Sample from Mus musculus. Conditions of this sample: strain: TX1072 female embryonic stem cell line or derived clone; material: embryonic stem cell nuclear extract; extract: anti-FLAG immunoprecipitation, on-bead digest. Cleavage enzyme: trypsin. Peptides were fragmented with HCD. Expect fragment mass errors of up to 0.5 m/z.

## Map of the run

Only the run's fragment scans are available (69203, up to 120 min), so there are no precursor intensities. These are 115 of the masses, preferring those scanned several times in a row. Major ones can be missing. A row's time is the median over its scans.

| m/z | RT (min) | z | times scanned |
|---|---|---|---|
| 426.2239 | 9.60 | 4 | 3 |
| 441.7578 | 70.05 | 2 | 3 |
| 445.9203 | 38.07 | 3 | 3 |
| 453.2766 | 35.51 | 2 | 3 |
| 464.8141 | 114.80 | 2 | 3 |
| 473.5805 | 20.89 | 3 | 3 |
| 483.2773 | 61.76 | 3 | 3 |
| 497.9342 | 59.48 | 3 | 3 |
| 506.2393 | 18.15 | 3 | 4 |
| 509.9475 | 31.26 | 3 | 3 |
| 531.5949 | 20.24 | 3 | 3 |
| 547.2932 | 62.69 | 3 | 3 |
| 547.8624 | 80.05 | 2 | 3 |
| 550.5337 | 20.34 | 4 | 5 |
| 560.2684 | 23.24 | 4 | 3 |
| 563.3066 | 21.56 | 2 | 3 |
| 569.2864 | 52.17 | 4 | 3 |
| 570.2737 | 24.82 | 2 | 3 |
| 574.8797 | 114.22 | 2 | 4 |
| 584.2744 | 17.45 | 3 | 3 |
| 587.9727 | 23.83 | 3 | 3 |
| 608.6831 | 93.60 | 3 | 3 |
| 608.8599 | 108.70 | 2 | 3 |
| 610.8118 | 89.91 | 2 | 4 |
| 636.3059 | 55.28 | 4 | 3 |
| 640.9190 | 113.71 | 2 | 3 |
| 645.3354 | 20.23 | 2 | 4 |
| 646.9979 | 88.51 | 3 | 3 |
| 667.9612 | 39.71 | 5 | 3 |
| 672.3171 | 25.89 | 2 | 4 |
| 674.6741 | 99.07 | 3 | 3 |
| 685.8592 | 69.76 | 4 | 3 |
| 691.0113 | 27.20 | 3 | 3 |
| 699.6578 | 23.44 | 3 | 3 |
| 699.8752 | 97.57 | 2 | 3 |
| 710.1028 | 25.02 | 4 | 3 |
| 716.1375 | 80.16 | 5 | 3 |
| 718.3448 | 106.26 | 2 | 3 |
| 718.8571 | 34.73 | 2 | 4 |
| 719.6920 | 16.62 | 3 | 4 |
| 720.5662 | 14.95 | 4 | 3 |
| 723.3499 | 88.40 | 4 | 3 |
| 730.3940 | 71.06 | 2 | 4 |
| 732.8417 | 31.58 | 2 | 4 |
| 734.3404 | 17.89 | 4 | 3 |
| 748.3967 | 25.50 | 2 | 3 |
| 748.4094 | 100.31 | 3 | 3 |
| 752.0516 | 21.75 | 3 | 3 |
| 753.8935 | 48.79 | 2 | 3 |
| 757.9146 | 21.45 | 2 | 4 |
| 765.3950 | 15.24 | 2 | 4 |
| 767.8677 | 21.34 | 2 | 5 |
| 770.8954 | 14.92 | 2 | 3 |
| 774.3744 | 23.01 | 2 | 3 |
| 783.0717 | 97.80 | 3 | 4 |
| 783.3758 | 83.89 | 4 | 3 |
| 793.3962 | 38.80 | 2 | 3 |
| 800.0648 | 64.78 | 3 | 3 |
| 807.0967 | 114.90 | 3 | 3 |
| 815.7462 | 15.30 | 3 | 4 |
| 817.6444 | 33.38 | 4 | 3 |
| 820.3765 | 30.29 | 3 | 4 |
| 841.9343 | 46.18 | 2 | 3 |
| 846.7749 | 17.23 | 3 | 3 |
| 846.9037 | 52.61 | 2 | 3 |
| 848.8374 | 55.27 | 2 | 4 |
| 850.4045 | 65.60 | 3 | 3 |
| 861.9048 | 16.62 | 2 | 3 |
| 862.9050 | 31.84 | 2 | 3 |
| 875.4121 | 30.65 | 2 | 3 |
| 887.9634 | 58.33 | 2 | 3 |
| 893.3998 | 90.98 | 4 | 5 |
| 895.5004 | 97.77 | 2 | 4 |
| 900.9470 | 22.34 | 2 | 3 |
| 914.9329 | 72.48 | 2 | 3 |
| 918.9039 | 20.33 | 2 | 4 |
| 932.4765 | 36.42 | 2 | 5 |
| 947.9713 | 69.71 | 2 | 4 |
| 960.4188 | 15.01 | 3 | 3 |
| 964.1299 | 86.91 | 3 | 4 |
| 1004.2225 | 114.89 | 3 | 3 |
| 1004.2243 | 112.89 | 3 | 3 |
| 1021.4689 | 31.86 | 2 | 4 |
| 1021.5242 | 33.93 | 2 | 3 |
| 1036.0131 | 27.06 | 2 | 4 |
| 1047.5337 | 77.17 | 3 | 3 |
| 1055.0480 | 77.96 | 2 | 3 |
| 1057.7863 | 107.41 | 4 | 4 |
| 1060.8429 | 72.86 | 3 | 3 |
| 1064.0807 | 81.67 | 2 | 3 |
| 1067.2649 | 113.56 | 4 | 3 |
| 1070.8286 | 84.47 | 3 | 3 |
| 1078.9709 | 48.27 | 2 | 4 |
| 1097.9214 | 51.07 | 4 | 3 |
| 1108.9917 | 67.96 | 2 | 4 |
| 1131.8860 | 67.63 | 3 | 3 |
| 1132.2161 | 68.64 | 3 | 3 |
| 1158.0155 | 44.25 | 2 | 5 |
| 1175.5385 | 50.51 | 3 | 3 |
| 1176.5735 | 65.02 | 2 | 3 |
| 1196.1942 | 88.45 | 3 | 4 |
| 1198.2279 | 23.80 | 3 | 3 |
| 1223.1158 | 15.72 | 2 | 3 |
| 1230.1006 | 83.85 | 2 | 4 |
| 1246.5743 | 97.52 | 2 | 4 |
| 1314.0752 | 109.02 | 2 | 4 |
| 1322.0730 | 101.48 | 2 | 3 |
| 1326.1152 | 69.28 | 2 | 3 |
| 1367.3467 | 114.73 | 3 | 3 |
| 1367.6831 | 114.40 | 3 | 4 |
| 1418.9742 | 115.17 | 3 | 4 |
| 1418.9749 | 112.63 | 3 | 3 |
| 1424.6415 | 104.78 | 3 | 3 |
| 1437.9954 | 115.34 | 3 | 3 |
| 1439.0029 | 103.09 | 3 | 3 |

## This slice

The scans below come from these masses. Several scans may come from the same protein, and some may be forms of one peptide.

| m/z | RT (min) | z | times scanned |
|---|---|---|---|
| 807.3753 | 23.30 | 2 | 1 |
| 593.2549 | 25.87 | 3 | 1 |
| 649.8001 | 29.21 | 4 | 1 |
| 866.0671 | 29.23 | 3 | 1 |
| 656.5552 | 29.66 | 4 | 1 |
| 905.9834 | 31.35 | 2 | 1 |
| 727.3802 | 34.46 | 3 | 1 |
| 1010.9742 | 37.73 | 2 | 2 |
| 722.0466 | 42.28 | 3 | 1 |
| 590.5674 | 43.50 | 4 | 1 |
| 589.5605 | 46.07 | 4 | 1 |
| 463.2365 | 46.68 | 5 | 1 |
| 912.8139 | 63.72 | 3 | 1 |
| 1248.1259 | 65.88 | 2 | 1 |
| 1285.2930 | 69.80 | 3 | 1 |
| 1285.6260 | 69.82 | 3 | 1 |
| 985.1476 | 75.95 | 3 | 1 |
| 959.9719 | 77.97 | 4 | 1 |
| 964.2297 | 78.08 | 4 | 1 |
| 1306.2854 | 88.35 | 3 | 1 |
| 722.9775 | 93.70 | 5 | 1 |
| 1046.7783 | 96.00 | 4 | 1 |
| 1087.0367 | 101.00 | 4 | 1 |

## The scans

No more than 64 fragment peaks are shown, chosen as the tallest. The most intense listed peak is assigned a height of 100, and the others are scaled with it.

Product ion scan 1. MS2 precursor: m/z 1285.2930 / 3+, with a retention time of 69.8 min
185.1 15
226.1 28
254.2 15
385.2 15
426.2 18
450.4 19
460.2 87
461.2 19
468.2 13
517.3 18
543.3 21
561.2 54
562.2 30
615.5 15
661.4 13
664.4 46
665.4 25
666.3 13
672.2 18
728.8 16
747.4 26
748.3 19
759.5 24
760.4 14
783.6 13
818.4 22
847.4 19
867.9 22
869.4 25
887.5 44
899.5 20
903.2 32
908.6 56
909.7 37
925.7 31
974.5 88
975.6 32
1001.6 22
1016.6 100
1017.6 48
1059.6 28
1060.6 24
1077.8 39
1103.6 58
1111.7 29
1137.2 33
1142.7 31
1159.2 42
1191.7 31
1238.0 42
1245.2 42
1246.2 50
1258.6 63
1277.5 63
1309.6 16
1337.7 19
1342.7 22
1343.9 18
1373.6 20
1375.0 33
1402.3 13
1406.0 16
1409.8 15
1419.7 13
Interpretation: RDISASEGASPASLMAM(ox)GTTSPQLSLSSSPTASVTPSTR at M+1 (confidence 45%); alternatively RDISASEGASPASLM(ox)AMGTTSPQLSLSSSPTASVTPSTR at M+1 (confidence 40%)
Source protein: Cytospin-A (Specc1l, Q2KN98)
Fragment ions for the first candidate: 254.2 is b2-H2O+, 385.2 is b3+, 460.2 is y4+, 461.2 is y4+ iso1, 543.3 is b5+, 561.2 is y5+, 615.5 is b13++, 747.4 is y7+, 759.5 is b7+, 760.4 is b7+ iso1, 818.4 is y8+, 869.4 is b9-H2O+, 887.5 is b9+, 908.6 is y18++, 925.7 is b19++, 974.5 is b10+, 975.6 is b10+ iso1, 1016.6 is y10+, 1017.6 is y10+ iso1, 1103.6 is y11+, 1277.5 is y13+, 1342.7 is b14+, 1373.6 is y14-NH3+

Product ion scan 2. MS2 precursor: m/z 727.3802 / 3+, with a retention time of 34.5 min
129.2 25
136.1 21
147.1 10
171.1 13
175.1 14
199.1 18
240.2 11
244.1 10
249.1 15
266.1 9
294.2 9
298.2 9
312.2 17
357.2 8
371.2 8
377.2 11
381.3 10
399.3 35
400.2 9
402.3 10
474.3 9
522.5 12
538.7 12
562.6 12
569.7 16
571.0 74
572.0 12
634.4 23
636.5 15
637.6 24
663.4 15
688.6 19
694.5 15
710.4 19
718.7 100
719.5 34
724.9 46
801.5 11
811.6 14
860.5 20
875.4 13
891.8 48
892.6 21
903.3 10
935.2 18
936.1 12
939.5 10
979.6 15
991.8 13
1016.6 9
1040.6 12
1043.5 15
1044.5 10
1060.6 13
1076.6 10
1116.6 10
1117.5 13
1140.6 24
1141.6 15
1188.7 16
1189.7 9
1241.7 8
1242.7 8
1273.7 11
Interpretation: TPLSPSPMKTPPAAAVSPM(ox)QR (confidence 98%)
Source protein: Cytospin-A (Specc1l, Q2KN98)
Fragment ions: 171.1 is a2+, 175.1 is y1+, 199.1 is b2+, 294.2 is b3-H2O+, 312.2 is b3+, 371.2 is a4+, 381.3 is b4-H2O+, 399.3 is b4+, 400.2 is b4+ iso1, 522.5 is y10++, 569.7 is b11++, 571.0 is y11++, 634.4 is y5+, 724.9 is b15++, 811.6 is b8+, 875.4 is y8+, 891.8 is y17++, 935.2 is y18++, 939.5 is b9+ or b19++, 991.8 is y19++, 1040.6 is b10+, 1043.5 is y10+, 1044.5 is y10+ iso1, 1140.6 is y11+, 1141.6 is y11+ iso1, 1241.7 is y12+

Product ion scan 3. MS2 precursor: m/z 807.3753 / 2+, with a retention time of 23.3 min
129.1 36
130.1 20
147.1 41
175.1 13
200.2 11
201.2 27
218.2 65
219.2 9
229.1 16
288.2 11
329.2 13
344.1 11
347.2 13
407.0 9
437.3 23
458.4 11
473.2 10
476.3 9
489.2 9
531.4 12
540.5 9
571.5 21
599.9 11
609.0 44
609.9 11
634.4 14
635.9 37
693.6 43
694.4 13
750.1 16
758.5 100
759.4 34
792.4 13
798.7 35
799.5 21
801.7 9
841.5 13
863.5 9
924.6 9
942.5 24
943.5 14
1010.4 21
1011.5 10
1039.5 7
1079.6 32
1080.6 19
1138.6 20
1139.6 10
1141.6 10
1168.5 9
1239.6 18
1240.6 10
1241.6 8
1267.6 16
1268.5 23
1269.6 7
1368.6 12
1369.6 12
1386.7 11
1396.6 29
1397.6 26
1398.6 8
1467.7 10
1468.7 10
Interpretation: VEDEYRAFQEEAK (confidence 99%)
Source protein: Cytospin-A (Specc1l, Q2KN98)
Fragment ions: 129.1 is y1-H2O+, 147.1 is y1+, 200.2 is y2-H2O+, 201.2 is a2+ or y2-NH3+, 218.2 is y2+, 229.1 is b2+, 329.2 is y3-H2O+, 344.1 is b3+, 347.2 is y3+, 473.2 is b4+, 476.3 is y4+, 571.5 is y9++, 634.4 is b10++, 635.9 is y10++, 693.6 is y11++, 792.4 is b6+, 798.7 is precursor-H2O++, 863.5 is b7+, 1010.4 is b8+, 1011.5 is b8+ iso1, 1138.6 is b9+, 1139.6 is b9+ iso1, 1141.6 is y9+, 1239.6 is a10+, 1267.6 is b10+, 1368.6 is y11-NH3+ or a11+, 1396.6 is b11+, 1397.6 is b11+ iso1, 1467.7 is b12+, 1468.7 is b12+ iso1

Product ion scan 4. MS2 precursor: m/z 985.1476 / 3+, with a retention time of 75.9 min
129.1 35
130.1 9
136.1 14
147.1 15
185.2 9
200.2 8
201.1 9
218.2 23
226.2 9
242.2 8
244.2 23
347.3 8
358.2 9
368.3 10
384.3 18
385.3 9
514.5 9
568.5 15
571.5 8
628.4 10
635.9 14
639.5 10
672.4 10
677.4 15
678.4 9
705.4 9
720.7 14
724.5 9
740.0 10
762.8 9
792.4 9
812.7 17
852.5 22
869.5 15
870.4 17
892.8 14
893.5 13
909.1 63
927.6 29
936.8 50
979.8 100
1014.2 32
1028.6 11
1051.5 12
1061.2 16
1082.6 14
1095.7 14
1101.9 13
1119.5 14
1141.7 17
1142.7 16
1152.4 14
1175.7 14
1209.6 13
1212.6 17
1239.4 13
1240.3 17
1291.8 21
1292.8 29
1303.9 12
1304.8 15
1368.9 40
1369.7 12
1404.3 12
Against scan 3, this peptide measures about 1339.68 Da heavier. Shared peaks include scan 3's y1+, y2+, y3+ and y10++.
Interpretation: NDANRLQDTIAKVEDEYRAFQEEAK (confidence 99%)
Source protein: Cytospin-A (Specc1l, Q2KN98)
Fragment ions: 129.1 is y1-H2O+, 136.1 is immonium Y, 147.1 is y1+, 218.2 is y2+, 347.3 is y3+, 635.9 is y10++, 720.7 is b13++, 909.1 is y23+++, 927.6 is b8+, 936.8 is b24+++, 1014.2 is y17++, 1028.6 is b9+, 1141.7 is y9+ or b10+, 1175.7 is b20++, 1212.6 is b11+, 1368.9 is b23++, 1404.3 is b24++

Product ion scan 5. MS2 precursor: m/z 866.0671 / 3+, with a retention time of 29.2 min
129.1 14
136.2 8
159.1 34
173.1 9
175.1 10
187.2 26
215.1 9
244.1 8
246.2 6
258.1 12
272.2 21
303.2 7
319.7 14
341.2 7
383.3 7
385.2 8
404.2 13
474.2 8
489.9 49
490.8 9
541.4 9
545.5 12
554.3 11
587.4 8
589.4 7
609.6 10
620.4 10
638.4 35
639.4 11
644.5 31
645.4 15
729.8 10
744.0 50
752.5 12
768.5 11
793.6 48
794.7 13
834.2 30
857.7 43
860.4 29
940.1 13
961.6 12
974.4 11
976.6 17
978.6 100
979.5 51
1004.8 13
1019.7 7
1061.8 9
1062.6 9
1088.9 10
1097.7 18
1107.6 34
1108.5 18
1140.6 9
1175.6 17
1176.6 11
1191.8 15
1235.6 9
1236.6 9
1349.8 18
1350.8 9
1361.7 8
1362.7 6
Interpretation: DVGMADKSVASGGWQEPENPHTQR (confidence 99%)
Source protein: Dynactin subunit 4 (Dctn4, Q8CBY8)
Fragment ions: 159.1 is immonium W, 175.1 is y1+, 187.2 is a2+, 215.1 is b2+, 244.1 is a3+, 272.2 is b3+, 303.2 is y2+, 319.7 is y5++, 385.2 is b4-H2O+, 404.2 is y3+, 474.2 is b5+, 489.9 is y8++, 541.4 is y4+, 554.3 is y9++, 589.4 is b6+, 620.4 is y5-H2O+, 638.4 is y5+, 639.4 is y5+ iso1, 752.5 is y6+, 768.5 is y13++, 860.4 is precursor-H2O+++, 961.6 is y8-NH3+, 974.4 is b10+, 978.6 is y8+, 979.5 is y8+ iso1, 1004.8 is y18++, 1019.7 is b20-H2O++, 1097.7 is y20++, 1107.6 is y9+, 1108.5 is y9+ iso1, 1175.6 is b13+, 1176.6 is b13+ iso1, 1191.8 is y22++, 1235.6 is y10+, 1361.7 is b14+, 1362.7 is b14+ iso1

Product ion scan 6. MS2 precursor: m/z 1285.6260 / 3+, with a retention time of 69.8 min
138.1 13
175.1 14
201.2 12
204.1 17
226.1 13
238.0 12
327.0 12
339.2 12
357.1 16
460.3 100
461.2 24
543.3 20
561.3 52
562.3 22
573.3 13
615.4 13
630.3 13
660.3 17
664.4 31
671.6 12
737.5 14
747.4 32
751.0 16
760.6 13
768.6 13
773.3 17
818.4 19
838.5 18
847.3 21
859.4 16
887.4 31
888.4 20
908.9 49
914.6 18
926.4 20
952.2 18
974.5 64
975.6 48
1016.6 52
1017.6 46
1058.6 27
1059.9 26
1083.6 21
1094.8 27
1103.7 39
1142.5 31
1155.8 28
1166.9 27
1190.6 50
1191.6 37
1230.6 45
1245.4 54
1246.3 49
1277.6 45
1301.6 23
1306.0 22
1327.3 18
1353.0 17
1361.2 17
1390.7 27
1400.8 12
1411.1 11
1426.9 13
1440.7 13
Interpretation: RDISASEGASPASLMAM(ox)GTTSPQLSLSSSPTASVTPSTR at M+2 (confidence 75%); alternatively RDISASEGASPASLM(ox)AMGTTSPQLSLSSSPTASVTPSTR at M+2 (confidence 20%)
Source protein: Cytospin-A (Specc1l, Q2KN98)
Fragment ions for the first candidate: 175.1 is y1+, 357.1 is a3+, 460.3 is y4+, 461.2 is y4+ iso1, 543.3 is b5+, 561.3 is y5+, 562.3 is y5+ iso1, 615.4 is b13++, 630.3 is b6+, 660.3 is y6+, 737.5 is b15++, 747.4 is y7+, 773.3 is b16++, 818.4 is y8+, 887.4 is b9+, 888.4 is b9+ iso1, 952.2 is y19++, 974.5 is b10+, 975.6 is b10+ iso1, 1016.6 is y10+, 1103.7 is y11+, 1142.5 is b12+, 1190.6 is y12+, 1191.6 is y12+ iso1, 1277.6 is y13+, 1390.7 is y14+, 1440.7 is y29++

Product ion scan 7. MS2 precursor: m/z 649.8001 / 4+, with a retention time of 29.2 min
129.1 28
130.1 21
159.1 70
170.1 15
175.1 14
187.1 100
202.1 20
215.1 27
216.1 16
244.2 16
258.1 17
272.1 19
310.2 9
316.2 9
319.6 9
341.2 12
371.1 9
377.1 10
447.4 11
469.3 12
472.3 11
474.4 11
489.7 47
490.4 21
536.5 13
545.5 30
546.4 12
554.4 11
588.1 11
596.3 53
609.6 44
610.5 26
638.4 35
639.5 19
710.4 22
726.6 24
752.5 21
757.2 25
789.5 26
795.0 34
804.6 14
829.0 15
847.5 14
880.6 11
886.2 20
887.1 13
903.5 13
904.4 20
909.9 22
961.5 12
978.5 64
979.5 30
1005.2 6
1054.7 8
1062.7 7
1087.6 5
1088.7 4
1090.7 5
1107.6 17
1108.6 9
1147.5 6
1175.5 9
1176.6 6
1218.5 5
The same neutral mass as scan 5, in a different charge state and at about the same time. The peaks in common include that scan's b13+, y1+, y5+, y6+, y8+, y8++, y9+ and y9++.
Interpretation: DVGMADKSVASGGWQEPENPHTQR (confidence 99%)
Source protein: Dynactin subunit 4 (Dctn4, Q8CBY8)
Fragment ions: 159.1 is immonium W, 175.1 is y1+, 187.1 is a2+, 215.1 is b2+, 244.2 is a3+, 272.1 is b3+, 489.7 is y8++, 554.4 is y9++, 638.4 is y5+, 639.5 is y5+ iso1, 752.5 is y6+, 795.0 is y22+++, 847.5 is y15++, 903.5 is b9+, 961.5 is y8-NH3+, 978.5 is y8+, 979.5 is y8+ iso1, 1107.6 is y9+, 1108.6 is y9+ iso1, 1147.5 is b22++, 1175.5 is b13+, 1176.6 is b13+ iso1, 1218.5 is y10-NH3+

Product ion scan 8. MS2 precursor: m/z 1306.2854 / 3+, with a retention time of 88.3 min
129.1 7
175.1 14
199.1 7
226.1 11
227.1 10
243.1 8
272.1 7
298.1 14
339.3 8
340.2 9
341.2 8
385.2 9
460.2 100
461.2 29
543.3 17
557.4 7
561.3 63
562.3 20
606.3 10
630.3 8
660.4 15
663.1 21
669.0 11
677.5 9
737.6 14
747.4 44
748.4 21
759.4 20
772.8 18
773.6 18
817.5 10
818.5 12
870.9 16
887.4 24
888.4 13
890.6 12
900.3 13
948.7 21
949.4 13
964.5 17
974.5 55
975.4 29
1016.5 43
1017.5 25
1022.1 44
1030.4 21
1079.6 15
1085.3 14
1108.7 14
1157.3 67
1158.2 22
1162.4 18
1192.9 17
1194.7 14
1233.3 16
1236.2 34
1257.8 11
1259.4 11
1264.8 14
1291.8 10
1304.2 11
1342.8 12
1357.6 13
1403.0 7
Interpretation: RDISASEGASPASLMAMGTTSPQLSLSSS(ph)PTASVTPSTR (confidence 85%); alternatively RDISASEGASPASLMAMGTTSPQLSLS(ph)SSPTASVTPSTR (confidence 5%); alternatively RDISASEGASPASLMAMGTTSPQLSLSS(ph)SPTASVTPSTR (confidence 5%)
Source protein: Cytospin-A (Specc1l, Q2KN98)
Fragment ions for the first candidate: 129.1 is a1+, 175.1 is y1+, 272.1 is b2+, 385.2 is b3+, 460.2 is y4+, 461.2 is y4+ iso1, 543.3 is b5+ or y5-H2O+, 561.3 is y5+, 562.3 is y5+ iso1, 660.4 is y6+, 737.6 is b15++, 747.4 is y7+, 748.4 is y7+ iso1, 759.4 is b7+, 772.8 is b16++, 818.5 is y8+, 887.4 is b9+, 888.4 is b9+ iso1, 948.7 is y18++, 974.5 is b10+, 975.4 is b10+ iso1, 1016.5 is y10+, 1017.5 is y10+ iso1, 1342.8 is b14+, 1357.6 is y13+

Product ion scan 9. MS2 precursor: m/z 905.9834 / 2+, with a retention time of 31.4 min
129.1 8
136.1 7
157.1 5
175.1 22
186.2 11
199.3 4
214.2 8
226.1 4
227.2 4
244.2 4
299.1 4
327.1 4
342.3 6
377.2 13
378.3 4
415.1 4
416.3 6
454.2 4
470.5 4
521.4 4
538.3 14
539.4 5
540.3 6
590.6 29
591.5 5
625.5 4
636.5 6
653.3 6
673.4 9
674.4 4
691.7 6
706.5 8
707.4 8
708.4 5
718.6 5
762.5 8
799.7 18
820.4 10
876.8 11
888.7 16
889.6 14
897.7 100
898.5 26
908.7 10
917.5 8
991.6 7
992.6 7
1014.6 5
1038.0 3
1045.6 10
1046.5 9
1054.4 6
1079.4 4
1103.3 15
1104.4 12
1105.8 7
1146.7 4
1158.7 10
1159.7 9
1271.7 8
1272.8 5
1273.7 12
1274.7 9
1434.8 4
Interpretation: RSNYGELPVQEHLLR (confidence 95%)
Source protein: Cytospin-A (Specc1l, Q2KN98)
Fragment ions: 129.1 is a1+, 136.1 is immonium Y, 157.1 is y1-H2O+, 175.1 is y1+, 226.1 is b2-H2O+, 227.2 is b2-NH3+, 244.2 is b2+, 538.3 is y4+, 539.4 is y4+ iso1, 707.4 is b6+, 762.5 is b13++, 820.4 is b7+, 917.5 is b8+, 991.6 is y8+, 1273.7 is b11+ or y11-NH3+

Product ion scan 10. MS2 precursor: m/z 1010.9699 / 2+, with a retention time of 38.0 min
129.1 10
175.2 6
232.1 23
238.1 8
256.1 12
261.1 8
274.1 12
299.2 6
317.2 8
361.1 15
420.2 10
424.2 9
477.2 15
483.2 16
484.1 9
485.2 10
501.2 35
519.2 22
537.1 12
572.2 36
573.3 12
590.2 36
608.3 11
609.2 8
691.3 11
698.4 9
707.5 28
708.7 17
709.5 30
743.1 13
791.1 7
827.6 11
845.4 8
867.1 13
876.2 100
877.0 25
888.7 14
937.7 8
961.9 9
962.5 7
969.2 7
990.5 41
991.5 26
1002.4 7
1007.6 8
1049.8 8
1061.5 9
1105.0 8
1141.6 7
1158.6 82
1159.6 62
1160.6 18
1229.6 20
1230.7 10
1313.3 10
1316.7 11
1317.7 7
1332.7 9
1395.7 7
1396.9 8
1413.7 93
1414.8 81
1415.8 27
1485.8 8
Interpretation: STCSSAAPSAPAPAMTISENK (confidence 99%)
Source protein: Cytospin-A (Specc1l, Q2KN98)
Fragment ions: 129.1 is y1-H2O+, 261.1 is y2+, 274.1 is b3-H2O+, 361.1 is b4-H2O+, 477.2 is y4+, 519.2 is b6-H2O+, 537.1 is b6+, 590.2 is y5+ or b7-H2O+, 608.3 is b7+, 691.3 is y6+, 698.4 is y14-H2O++, 707.5 is y14++, 743.1 is y15++, 845.4 is b10-H2O+, 990.5 is y9+, 991.5 is y9+ iso1, 1061.5 is y10+, 1141.6 is y11-NH3+, 1158.6 is y11+, 1159.6 is y11+ iso1, 1229.6 is y12+, 1230.7 is y12+ iso1, 1316.7 is y13+, 1317.7 is y13+ iso1, 1395.7 is y14-H2O+, 1396.9 is y14-H2O+ iso1, 1413.7 is y14+, 1414.8 is y14+ iso1

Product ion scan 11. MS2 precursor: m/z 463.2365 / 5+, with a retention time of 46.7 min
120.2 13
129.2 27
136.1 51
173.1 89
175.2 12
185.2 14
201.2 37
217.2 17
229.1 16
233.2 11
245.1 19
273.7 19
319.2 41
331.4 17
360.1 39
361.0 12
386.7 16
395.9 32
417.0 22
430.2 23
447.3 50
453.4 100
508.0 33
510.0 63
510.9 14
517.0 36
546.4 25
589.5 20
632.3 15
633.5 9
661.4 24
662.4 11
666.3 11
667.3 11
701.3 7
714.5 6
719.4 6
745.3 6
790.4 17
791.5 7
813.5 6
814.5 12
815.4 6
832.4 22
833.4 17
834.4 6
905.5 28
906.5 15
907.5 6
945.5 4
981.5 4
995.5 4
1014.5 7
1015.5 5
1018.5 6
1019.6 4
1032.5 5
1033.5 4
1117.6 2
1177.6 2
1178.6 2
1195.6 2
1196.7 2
Interpretation: SLLDEHHISYVIDEDVKSGR (confidence 99%)
Source protein: Cytospin-A (Specc1l, Q2KN98)
Fragment ions: 136.1 is immonium Y, 173.1 is a2+, 175.2 is y1+, 201.2 is b2+, 273.7 is y5++, 319.2 is y3+, 331.4 is y6++, 395.9 is y7++, 417.0 is b7++, 447.3 is y4+, 453.4 is y8++, 510.0 is y9++, 517.0 is b9++, 546.4 is y5+, 589.5 is b10-H2O++, 661.4 is y6+, 662.4 is y6+ iso1, 667.3 is y17+++ or a6+, 790.4 is y7+, 791.5 is y7+ iso1, 814.5 is b7-H2O+, 815.4 is b7-H2O+ iso1, 832.4 is b7+, 905.5 is y8+, 906.5 is y8+ iso1, 945.5 is b8+, 1014.5 is b9-H2O+, 1015.5 is b9-H2O+ iso1, 1018.5 is y9+, 1019.6 is y9+ iso1, 1032.5 is b9+, 1033.5 is b9+ iso1, 1117.6 is y10+, 1177.6 is b10-H2O+, 1195.6 is b10+

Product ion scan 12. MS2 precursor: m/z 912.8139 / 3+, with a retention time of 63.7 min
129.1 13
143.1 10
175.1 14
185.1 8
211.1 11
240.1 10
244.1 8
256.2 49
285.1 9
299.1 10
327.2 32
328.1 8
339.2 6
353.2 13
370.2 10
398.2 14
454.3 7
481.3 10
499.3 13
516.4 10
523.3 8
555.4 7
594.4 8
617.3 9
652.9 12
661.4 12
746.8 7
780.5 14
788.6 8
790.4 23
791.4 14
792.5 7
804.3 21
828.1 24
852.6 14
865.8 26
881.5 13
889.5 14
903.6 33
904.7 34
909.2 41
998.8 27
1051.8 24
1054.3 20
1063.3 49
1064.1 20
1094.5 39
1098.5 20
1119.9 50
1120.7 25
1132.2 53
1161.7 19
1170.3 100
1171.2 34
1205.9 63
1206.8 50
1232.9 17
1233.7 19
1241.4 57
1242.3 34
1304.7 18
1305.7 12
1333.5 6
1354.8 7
Interpretation: AALAATLEEYKATVASDQIEMNRLK (confidence 99%)
Source protein: Cytospin-A (Specc1l, Q2KN98)
Fragment ions: 129.1 is y1-H2O+, 143.1 is b2+, 256.2 is b3+, 299.1 is a4+, 327.2 is b4+, 370.2 is a5+, 398.2 is b5+, 481.3 is b6-H2O+, 499.3 is b6+, 516.4 is y8++, 594.4 is b7-H2O+, 652.9 is y11++, 661.4 is y5+, 746.8 is y19+++, 788.6 is y14++, 790.4 is y6+, 791.4 is y6+ iso1, 804.3 is y21+++, 828.1 is y22+++, 852.6 is y15++, 865.8 is y23+++, 889.5 is y24+++, 903.6 is y7+, 998.8 is y17++, 1063.3 is y18++, 1119.9 is y19++, 1170.3 is y20++, 1205.9 is y21++, 1232.9 is b12+ or y22-NH3++, 1233.7 is y10+, 1241.4 is y22++, 1304.7 is y11+, 1305.7 is y11+ iso1

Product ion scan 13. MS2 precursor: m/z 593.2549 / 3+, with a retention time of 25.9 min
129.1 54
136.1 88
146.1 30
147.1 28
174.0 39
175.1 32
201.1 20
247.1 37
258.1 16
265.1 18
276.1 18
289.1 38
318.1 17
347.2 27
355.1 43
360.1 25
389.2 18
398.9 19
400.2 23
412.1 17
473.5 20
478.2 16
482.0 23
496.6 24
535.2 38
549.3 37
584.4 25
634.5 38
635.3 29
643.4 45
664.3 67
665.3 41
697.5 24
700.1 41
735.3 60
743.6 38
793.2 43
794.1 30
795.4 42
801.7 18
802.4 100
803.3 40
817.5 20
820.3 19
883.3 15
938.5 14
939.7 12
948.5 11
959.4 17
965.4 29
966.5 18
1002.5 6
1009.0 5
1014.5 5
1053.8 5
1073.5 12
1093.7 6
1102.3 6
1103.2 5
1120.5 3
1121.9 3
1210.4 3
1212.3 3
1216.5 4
Interpretation: EYQRQDYMDAMAEK (confidence 99%)
Source protein: PRKR-interacting protein 1 (Prkrip1, Q9CWV6)
Fragment ions: 129.1 is y1-H2O+, 136.1 is immonium Y, 174.0 is y3++, 258.1 is y2-H2O+, 265.1 is a2+, 276.1 is y2+, 289.1 is b4++, 347.2 is y3+, 389.2 is y7-H2O++, 478.2 is y4+, 549.3 is y5+, 664.3 is y6+, 743.6 is y12++, 795.4 is y7+, 802.4 is b6-H2O+, 803.3 is b6-H2O+ iso1, 820.3 is b6+, 965.4 is b7-H2O+, 966.5 is b7-H2O+ iso1, 1073.5 is y9+

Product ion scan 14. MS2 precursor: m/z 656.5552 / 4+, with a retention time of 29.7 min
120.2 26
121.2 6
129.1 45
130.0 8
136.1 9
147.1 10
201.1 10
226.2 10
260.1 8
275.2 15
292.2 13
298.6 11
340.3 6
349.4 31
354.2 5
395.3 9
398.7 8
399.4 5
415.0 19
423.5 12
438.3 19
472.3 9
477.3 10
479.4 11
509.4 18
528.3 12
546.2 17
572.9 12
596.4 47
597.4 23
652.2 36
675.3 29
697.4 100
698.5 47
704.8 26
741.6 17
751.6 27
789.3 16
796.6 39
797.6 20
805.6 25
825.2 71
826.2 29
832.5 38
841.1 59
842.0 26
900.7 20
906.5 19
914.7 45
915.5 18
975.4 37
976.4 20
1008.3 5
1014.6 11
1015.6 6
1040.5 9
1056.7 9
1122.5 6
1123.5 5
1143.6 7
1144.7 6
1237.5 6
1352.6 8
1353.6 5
Interpretation: EREMENGEFDDKEAFVTSAYKK (confidence 99%)
Source protein: Nuclear speckle splicing regulatory protein 1 (Nsrp1, Q5NCR9)
Fragment ions: 120.2 is immonium F, 129.1 is y1-H2O+, 136.1 is immonium Y, 147.1 is y1+, 275.2 is y2+, 340.3 is y6-H2O++, 349.4 is y6++, 395.3 is b6++, 398.7 is y7++, 438.3 is y3+, 472.3 is y8++, 509.4 is y4+, 528.3 is b4-H2O+, 546.2 is b4+, 596.4 is y5+, 597.4 is y5+ iso1, 652.2 is precursor-H2O++++, 675.3 is b5+, 697.4 is y6+, 698.5 is y6+ iso1, 751.6 is y13++, 789.3 is b6+, 796.6 is y7+, 797.6 is y7+ iso1, 805.6 is b13++, 825.2 is y14++, 841.1 is b14++, 914.7 is b15++, 975.4 is b8+, 976.4 is b8+ iso1, 1014.6 is y9+, 1015.6 is y9+ iso1, 1122.5 is b9+, 1123.5 is b9+ iso1, 1143.6 is y10+, 1144.7 is y10+ iso1, 1237.5 is b10+, 1352.6 is b11+, 1353.6 is b11+ iso1

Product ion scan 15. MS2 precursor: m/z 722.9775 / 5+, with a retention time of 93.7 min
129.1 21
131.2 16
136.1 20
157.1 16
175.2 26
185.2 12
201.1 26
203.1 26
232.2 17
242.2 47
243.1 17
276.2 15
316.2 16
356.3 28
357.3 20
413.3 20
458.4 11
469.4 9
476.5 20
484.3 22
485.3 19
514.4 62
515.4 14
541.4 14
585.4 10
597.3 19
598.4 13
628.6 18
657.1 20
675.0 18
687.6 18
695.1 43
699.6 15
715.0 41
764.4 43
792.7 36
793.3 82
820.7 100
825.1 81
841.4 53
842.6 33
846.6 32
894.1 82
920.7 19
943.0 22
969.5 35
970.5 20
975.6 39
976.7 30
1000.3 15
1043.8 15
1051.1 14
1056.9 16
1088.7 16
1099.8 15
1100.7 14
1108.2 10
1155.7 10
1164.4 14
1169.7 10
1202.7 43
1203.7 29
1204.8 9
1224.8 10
Interpretation: SDIQDLLESVRLDKEKAETLASSLQEDLAHTR (confidence 99%)
Source protein: Cytospin-A (Specc1l, Q2KN98)
Fragment ions: 157.1 is y1-H2O+, 175.2 is y1+, 185.2 is b2-H2O+, 203.1 is b2+, 276.2 is y2+, 316.2 is b3+, 413.3 is y3+, 484.3 is y4+, 585.4 is y10++, 597.3 is y5+, 841.4 is y7+, 842.6 is y7+ iso1, 943.0 is y25+++, 969.5 is y8+, 970.5 is y8+ iso1, 1000.3 is y18++, 1056.9 is y28+++

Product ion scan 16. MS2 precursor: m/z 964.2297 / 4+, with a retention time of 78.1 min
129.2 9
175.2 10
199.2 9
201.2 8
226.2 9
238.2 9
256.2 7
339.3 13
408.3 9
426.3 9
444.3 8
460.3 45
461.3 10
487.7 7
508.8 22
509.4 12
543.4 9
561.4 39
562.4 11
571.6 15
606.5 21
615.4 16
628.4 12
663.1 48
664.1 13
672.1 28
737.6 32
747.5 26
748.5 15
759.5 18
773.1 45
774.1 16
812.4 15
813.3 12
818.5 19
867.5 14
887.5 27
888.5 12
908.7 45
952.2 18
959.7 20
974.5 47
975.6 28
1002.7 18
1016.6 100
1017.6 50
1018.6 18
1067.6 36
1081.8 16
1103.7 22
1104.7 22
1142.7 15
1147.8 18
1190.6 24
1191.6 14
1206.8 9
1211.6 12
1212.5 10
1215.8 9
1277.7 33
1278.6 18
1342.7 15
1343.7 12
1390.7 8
Interpretation: RDISASEGASPASLMAM(ox)GTTSPQLSLSSSPTASVTPSTR at M+1 (confidence 75%); alternatively RDISASEGASPASLM(ox)AMGTTSPQLSLSSSPTASVTPSTR at M+1 (confidence 10%)
Source protein: Cytospin-A (Specc1l, Q2KN98)
Fragment ions for the first candidate: 129.2 is a1+, 175.2 is y1+, 460.3 is y4+, 461.3 is y4+ iso1, 487.7 is b10++, 508.8 is y10++, 543.4 is b5+, 561.4 is y5+, 562.4 is y5+ iso1, 615.4 is b13++, 672.1 is b14++, 737.6 is b15++, 747.5 is y7+, 748.5 is y7+ iso1, 759.5 is b7+, 773.1 is b16++, 818.5 is y8+, 887.5 is b9+, 888.5 is b9+ iso1, 908.7 is y18++, 952.2 is y19++, 959.7 is precursor-H2O++++, 974.5 is b10+, 975.6 is b10+ iso1, 1002.7 is y20++, 1016.6 is y10+, 1017.6 is y10+ iso1, 1081.8 is y22++, 1103.7 is y11+, 1142.7 is b12+, 1190.6 is y12+, 1191.6 is y12+ iso1, 1211.6 is b13-H2O+, 1212.5 is b13-H2O+ iso1, 1277.7 is y13+, 1278.6 is y13+ iso1, 1342.7 is b14+, 1343.7 is b14+ iso1, 1390.7 is y14+

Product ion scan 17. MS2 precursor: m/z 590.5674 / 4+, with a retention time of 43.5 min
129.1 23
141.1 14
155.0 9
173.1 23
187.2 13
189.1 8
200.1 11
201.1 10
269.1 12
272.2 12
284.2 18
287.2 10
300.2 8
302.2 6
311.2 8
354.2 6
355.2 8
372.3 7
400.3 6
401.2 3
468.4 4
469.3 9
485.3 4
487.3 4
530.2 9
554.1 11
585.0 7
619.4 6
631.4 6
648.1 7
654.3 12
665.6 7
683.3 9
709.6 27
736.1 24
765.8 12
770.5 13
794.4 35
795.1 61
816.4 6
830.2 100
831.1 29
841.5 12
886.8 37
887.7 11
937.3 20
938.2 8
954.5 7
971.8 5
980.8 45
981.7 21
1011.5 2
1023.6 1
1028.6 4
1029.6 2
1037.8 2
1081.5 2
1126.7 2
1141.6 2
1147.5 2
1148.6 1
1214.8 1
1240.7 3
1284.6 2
Interpretation: AGASISTLAGLSLREGEDQKEVK (confidence 99%)
Source protein: Dynactin subunit 4 (Dctn4, Q8CBY8)
Fragment ions: 129.1 is b2+, 200.1 is b3+, 269.1 is b4-H2O+, 287.2 is b4+, 372.3 is a5+, 400.3 is b5+, 469.3 is b6-H2O+, 485.3 is y4-H2O+, 487.3 is b6+, 530.2 is y14+++, 631.4 is y5+, 654.3 is y18+++, 683.3 is b8-H2O+, 709.6 is y12++, 765.8 is y13++, 794.4 is y14++, 830.2 is y15++, 886.8 is y16++, 937.3 is y17++, 980.8 is y18++

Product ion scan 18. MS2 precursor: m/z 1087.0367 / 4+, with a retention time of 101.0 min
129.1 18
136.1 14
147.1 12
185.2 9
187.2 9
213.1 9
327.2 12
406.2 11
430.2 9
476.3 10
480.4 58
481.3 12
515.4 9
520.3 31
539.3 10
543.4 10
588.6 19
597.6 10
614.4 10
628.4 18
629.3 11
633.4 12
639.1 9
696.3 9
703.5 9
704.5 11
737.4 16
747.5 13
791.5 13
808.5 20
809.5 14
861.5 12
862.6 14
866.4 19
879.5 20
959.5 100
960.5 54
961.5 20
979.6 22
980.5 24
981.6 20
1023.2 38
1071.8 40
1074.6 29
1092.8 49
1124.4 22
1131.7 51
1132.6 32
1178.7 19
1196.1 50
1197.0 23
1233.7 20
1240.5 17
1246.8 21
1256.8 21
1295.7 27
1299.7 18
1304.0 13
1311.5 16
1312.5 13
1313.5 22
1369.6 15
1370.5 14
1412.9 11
Interpretation: YMKESQVLLTLTNPVENLTHVTLLECDEGDPDNINSTAK (confidence 99%)
Source protein: Dynactin subunit 4 (Dctn4, Q8CBY8)
Fragment ions: 129.1 is y1-H2O+, 136.1 is immonium Y, 147.1 is y1+, 406.2 is y4+ or b3-NH3+, 480.4 is y9++, 520.3 is y5+, 597.6 is b10++, 633.4 is y6+, 704.5 is b12++, 747.5 is y7+, 862.6 is y8+, 866.4 is b7+, 959.5 is y9+, 960.5 is y9+ iso1, 979.6 is b8+, 980.5 is y27+++, 1074.6 is y10+, 1092.8 is b9+, 1131.7 is y11+, 1132.6 is y11+ iso1, 1256.8 is b22++, 1313.5 is b23++, 1412.9 is y26++

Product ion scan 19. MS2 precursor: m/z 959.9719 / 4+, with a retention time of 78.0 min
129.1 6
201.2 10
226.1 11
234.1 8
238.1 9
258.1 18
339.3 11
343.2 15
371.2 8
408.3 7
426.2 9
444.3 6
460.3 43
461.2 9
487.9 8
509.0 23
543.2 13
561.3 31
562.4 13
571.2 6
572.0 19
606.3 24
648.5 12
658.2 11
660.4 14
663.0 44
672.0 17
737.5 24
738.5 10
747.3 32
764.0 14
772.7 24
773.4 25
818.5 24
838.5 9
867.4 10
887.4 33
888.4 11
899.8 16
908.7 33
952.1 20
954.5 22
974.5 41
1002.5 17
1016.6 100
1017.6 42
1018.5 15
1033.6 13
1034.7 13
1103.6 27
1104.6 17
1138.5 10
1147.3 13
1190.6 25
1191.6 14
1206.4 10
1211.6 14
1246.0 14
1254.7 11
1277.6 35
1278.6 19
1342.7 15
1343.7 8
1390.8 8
Against scan 8, this peptide measures about 79.98 Da lighter. Shared peaks include scan 8's b14+, b15++, y4+, y5+, y6+, y7+, y8+ and y10+. Shifted by that mass: scan 8's y13+ to 1277.6.
Interpretation: RDISASEGASPASLMAMGTTSPQLSLSSSPTASVTPSTR (confidence 99%)
Source protein: Cytospin-A (Specc1l, Q2KN98)
Fragment ions: 129.1 is a1+, 258.1 is y2-H2O+, 371.2 is b7-H2O++, 460.3 is y4+, 461.2 is y4+ iso1, 487.9 is b10++, 509.0 is y10++, 543.2 is b5+ or y5-H2O+, 561.3 is y5+, 562.4 is y5+ iso1, 572.0 is b12++, 660.4 is y6+, 672.0 is b14++, 737.5 is b15++, 747.3 is y7+, 818.5 is y8+, 838.5 is b17++, 887.4 is b9+, 888.4 is b9+ iso1, 908.7 is y18++ or b19-H2O++, 952.1 is y19++, 974.5 is b10+, 1002.5 is y20++ or b21-H2O++, 1016.6 is y10+, 1017.6 is y10+ iso1, 1103.6 is y11+, 1104.6 is y11+ iso1, 1147.3 is y23++, 1190.6 is y12+, 1191.6 is y12+ iso1, 1211.6 is b13-H2O+, 1277.6 is y13+, 1278.6 is y13+ iso1, 1342.7 is b14+, 1343.7 is b14+ iso1, 1390.8 is y14+

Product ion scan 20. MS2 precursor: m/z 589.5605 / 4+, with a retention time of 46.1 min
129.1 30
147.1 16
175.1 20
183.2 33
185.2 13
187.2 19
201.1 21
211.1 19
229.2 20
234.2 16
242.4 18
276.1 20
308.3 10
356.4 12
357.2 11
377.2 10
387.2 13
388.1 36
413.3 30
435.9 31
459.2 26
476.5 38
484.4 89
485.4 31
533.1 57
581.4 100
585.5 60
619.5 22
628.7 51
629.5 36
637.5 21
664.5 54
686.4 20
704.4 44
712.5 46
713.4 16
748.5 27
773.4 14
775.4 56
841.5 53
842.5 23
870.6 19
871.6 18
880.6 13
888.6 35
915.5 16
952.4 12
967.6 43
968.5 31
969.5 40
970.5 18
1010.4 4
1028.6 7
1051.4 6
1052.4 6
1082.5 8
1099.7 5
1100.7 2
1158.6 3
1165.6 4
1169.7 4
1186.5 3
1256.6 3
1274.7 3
Relative to scan 15, the neutral mass is about 1255.64 Da lighter. The peaks in common include scan 15's y1+, y2+, y3+, y4+, y7+ and y8+.
Interpretation: LDKEKAETLASSLQEDLAHTR (confidence 99%)
Source protein: Cytospin-A (Specc1l, Q2KN98)
Fragment ions: 175.1 is y1+, 201.1 is a2+, 211.1 is b2-H2O+, 229.2 is b2+, 276.1 is y2+, 413.3 is y3+, 484.4 is y4+, 485.4 is y4+ iso1, 581.4 is y16+++, 628.7 is y11++ or b12-H2O++, 637.5 is b12++, 664.5 is y12++, 712.5 is y6+, 713.4 is y6+ iso1, 841.5 is y7+, 842.5 is y7+ iso1, 915.5 is b8+, 952.4 is y8-NH3+, 969.5 is y8+, 970.5 is y8+ iso1, 1028.6 is b9+, 1082.5 is y9+, 1099.7 is b10+, 1100.7 is b10+ iso1, 1169.7 is y10+, 1186.5 is b11+, 1256.6 is y11+

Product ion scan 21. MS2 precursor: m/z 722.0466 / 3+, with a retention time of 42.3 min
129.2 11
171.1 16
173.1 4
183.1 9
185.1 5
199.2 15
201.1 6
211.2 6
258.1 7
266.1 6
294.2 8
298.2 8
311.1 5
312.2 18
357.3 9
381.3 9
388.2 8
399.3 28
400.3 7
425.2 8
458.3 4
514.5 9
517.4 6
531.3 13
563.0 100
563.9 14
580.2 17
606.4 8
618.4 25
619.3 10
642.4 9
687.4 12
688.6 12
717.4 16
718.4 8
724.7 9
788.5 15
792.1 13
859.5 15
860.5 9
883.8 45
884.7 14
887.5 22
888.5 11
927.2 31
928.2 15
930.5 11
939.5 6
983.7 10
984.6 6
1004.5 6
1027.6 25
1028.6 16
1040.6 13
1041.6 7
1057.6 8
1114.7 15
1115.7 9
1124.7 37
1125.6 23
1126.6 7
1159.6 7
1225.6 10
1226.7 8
Relative to scan 2, the neutral mass is about 16.00 Da lighter. The peaks in common include that scan's b2+, b3+, b4+, b10+ and b15++. Shifted by that mass, divided by the ion's charge: scan 2's y5+ to 618.4, y8+ to 859.5, y10+ to 1027.6, y10++ to 514.5, y11+ to 1124.7.
Interpretation: TPLSPSPMKTPPAAAVSPMQR (confidence 99%)
Source protein: Cytospin-A (Specc1l, Q2KN98)
Fragment ions: 171.1 is a2+, 199.2 is b2+, 266.1 is y4++, 294.2 is b3-H2O+, 312.2 is b3+, 381.3 is b4-H2O+, 399.3 is b4+, 400.3 is b4+ iso1, 514.5 is y10++, 531.3 is y4+, 563.0 is y11++, 618.4 is y5+, 619.3 is y5+ iso1, 688.6 is y20+++ or b14++, 717.4 is y6+, 718.4 is y6+ iso1, 724.7 is b15++, 788.5 is y7+, 859.5 is y8+, 860.5 is y8+ iso1, 883.8 is y17++, 927.2 is y18++, 930.5 is y9+, 939.5 is b9+, 983.7 is y19++, 1027.6 is y10+, 1028.6 is y10+ iso1, 1040.6 is b10+, 1041.6 is b10+ iso1, 1124.7 is y11+, 1125.6 is y11+ iso1, 1225.6 is y12+, 1226.7 is y12+ iso1

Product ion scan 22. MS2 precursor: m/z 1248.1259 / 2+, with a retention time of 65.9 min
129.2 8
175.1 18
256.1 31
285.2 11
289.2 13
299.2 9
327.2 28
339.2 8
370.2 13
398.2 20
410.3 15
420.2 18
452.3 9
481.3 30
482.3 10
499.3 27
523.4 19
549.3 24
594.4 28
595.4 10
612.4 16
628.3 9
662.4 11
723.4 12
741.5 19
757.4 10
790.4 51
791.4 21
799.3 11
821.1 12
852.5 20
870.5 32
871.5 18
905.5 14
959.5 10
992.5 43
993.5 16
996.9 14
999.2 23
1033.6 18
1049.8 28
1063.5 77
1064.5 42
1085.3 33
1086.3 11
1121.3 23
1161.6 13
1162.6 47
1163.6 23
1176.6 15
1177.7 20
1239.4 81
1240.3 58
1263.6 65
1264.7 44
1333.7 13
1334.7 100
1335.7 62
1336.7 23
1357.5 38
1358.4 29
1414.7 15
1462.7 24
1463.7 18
Compared with scan 12, the neutral mass is about 241.18 Da lighter. Shared peaks include scan 12's b3+, b4+, b5+ and b6+. Shifted by that mass: that scan's y5+ to 420.2 (y3+ here), y6+ to 549.3 (y4+ here), y7+ to 662.4 (y5+ here), y10+ to 992.5 (y8+ here), y11+ to 1063.5 (y9+ here).
Interpretation: AALAATLEEYKATVASDQIEMNR (confidence 99%)
Source protein: Cytospin-A (Specc1l, Q2KN98)
Fragment ions: 175.1 is y1+, 256.1 is b3+, 289.2 is y2+, 299.2 is a4+, 327.2 is b4+, 370.2 is a5+, 398.2 is b5+, 420.2 is y3+, 481.3 is b6-H2O+, 482.3 is b6-H2O+ iso1, 499.3 is b6+, 549.3 is y4+, 594.4 is b7-H2O+, 595.4 is b7-H2O+ iso1, 612.4 is b7+, 662.4 is y5+, 723.4 is b8-H2O+, 741.5 is b8+, 790.4 is y6+, 791.4 is y6+ iso1, 852.5 is b9-H2O+, 870.5 is b9+, 871.5 is b9+ iso1, 905.5 is y7+, 992.5 is y8+, 993.5 is y8+ iso1, 999.2 is y17++, 1033.6 is b10+, 1049.8 is y18++, 1063.5 is y9+, 1064.5 is y9+ iso1, 1085.3 is y19++, 1161.6 is b11+, 1162.6 is y10+, 1163.6 is y10+ iso1, 1239.4 is precursor-H2O++, 1263.6 is y11+, 1264.7 is y11+ iso1, 1333.7 is b13+, 1334.7 is y12+, 1335.7 is y12+ iso1, 1414.7 is b14-H2O+, 1462.7 is y13+, 1463.7 is y13+ iso1

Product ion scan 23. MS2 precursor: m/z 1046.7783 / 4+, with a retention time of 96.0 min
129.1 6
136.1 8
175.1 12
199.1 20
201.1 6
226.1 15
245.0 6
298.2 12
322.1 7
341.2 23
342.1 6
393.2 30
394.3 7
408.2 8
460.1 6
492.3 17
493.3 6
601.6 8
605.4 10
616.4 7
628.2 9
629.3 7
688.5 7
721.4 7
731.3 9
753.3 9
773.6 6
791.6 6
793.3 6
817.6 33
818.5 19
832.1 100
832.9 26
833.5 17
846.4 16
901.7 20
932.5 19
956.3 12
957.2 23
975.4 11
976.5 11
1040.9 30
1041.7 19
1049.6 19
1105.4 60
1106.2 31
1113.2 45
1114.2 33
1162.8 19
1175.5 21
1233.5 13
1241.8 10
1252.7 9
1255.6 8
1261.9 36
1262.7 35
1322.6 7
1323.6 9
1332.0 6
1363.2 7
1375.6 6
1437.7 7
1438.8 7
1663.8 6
Interpretation: VVVPPKELILAGKDAAAEYDELAEPQDFQDDPDIVAFR (confidence 90%)
Source protein: Dynactin subunit 4 (Dctn4, Q8CBY8)
Fragment ions: 136.1 is immonium Y, 175.1 is y1+, 199.1 is b2+, 298.2 is b3+, 322.1 is y2+, 393.2 is y3+, 394.3 is y3+ iso1, 492.3 is y4+ or b5+, 605.4 is y5+, 817.6 is y7+, 818.5 is y7+ iso1, 832.1 is y14++, 901.7 is b18++, 932.5 is y8+, 1040.9 is b20++ or b29-H2O+++, 1105.4 is b21++, 1175.5 is y10+, 1252.7 is b24-H2O++, 1261.9 is b24++, 1322.6 is y11+, 1363.2 is y24++, 1437.7 is y12+, 1438.8 is y12+ iso1

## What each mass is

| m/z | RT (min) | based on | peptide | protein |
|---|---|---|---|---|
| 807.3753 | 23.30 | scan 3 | VEDEYRAFQEEAK | Specc1l |
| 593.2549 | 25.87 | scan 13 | EYQRQDYMDAMAEK | Prkrip1 |
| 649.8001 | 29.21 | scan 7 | DVGMADKSVASGGWQEPENPHTQR | Dctn4 |
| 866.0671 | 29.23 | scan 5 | DVGMADKSVASGGWQEPENPHTQR | Dctn4 |
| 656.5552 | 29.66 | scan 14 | EREMENGEFDDKEAFVTSAYKK | Nsrp1 |
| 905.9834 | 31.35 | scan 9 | RSNYGELPVQEHLLR | Specc1l |
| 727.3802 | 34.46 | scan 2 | TPLSPSPMKTPPAAAVSPM(ox)QR | Specc1l |
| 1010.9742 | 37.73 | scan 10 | STCSSAAPSAPAPAMTISENK | Specc1l |
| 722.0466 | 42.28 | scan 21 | TPLSPSPMKTPPAAAVSPMQR | Specc1l |
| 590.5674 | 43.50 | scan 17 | AGASISTLAGLSLREGEDQKEVK | Dctn4 |
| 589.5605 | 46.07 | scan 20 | LDKEKAETLASSLQEDLAHTR | Specc1l |
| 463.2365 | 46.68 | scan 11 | SLLDEHHISYVIDEDVKSGR | Specc1l |
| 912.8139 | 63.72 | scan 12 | AALAATLEEYKATVASDQIEMNRLK | Specc1l |
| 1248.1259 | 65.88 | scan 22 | AALAATLEEYKATVASDQIEMNR | Specc1l |
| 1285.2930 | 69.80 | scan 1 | RDISASEGASPASLMAM(ox)GTTSPQLSLSSSPTASVTPSTR at M+1 (site uncertain) | Specc1l |
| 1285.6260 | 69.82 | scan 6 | RDISASEGASPASLMAM(ox)GTTSPQLSLSSSPTASVTPSTR at M+2 (site uncertain) | Specc1l |
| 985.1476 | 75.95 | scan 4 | NDANRLQDTIAKVEDEYRAFQEEAK | Specc1l |
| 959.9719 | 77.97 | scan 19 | RDISASEGASPASLMAMGTTSPQLSLSSSPTASVTPSTR | Specc1l |
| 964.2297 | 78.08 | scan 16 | RDISASEGASPASLMAM(ox)GTTSPQLSLSSSPTASVTPSTR at M+1 (site uncertain) | Specc1l |
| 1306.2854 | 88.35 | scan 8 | RDISASEGASPASLMAMGTTSPQLSLSSS(ph)PTASVTPSTR (site uncertain) | Specc1l |
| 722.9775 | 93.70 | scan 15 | SDIQDLLESVRLDKEKAETLASSLQEDLAHTR | Specc1l |
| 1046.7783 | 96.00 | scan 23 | VVVPPKELILAGKDAAAEYDELAEPQDFQDDPDIVAFR | Dctn4 |
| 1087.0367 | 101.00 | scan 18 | YMKESQVLLTLTNPVENLTHVTLLECDEGDPDNINSTAK | Dctn4 |

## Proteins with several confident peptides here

- Scans 1, 2, 3, 4, 6, 8, 9, 10, 11, 12, 15, 16, 19, 20, 21 and 22: 11 peptides of Cytospin-A (Specc1l, Q2KN98). These scans cover residues 77-97, 469-488, 557-581, 604-660, 866-886, 906-920 and 954-992 of its 1118 residues.
- Scans 5, 7, 17, 18 and 23: 4 peptides of Dynactin subunit 4 (Dctn4, Q8CBY8). These scans cover residues 120-143, 200-222 and 326-402 of its 467 residues.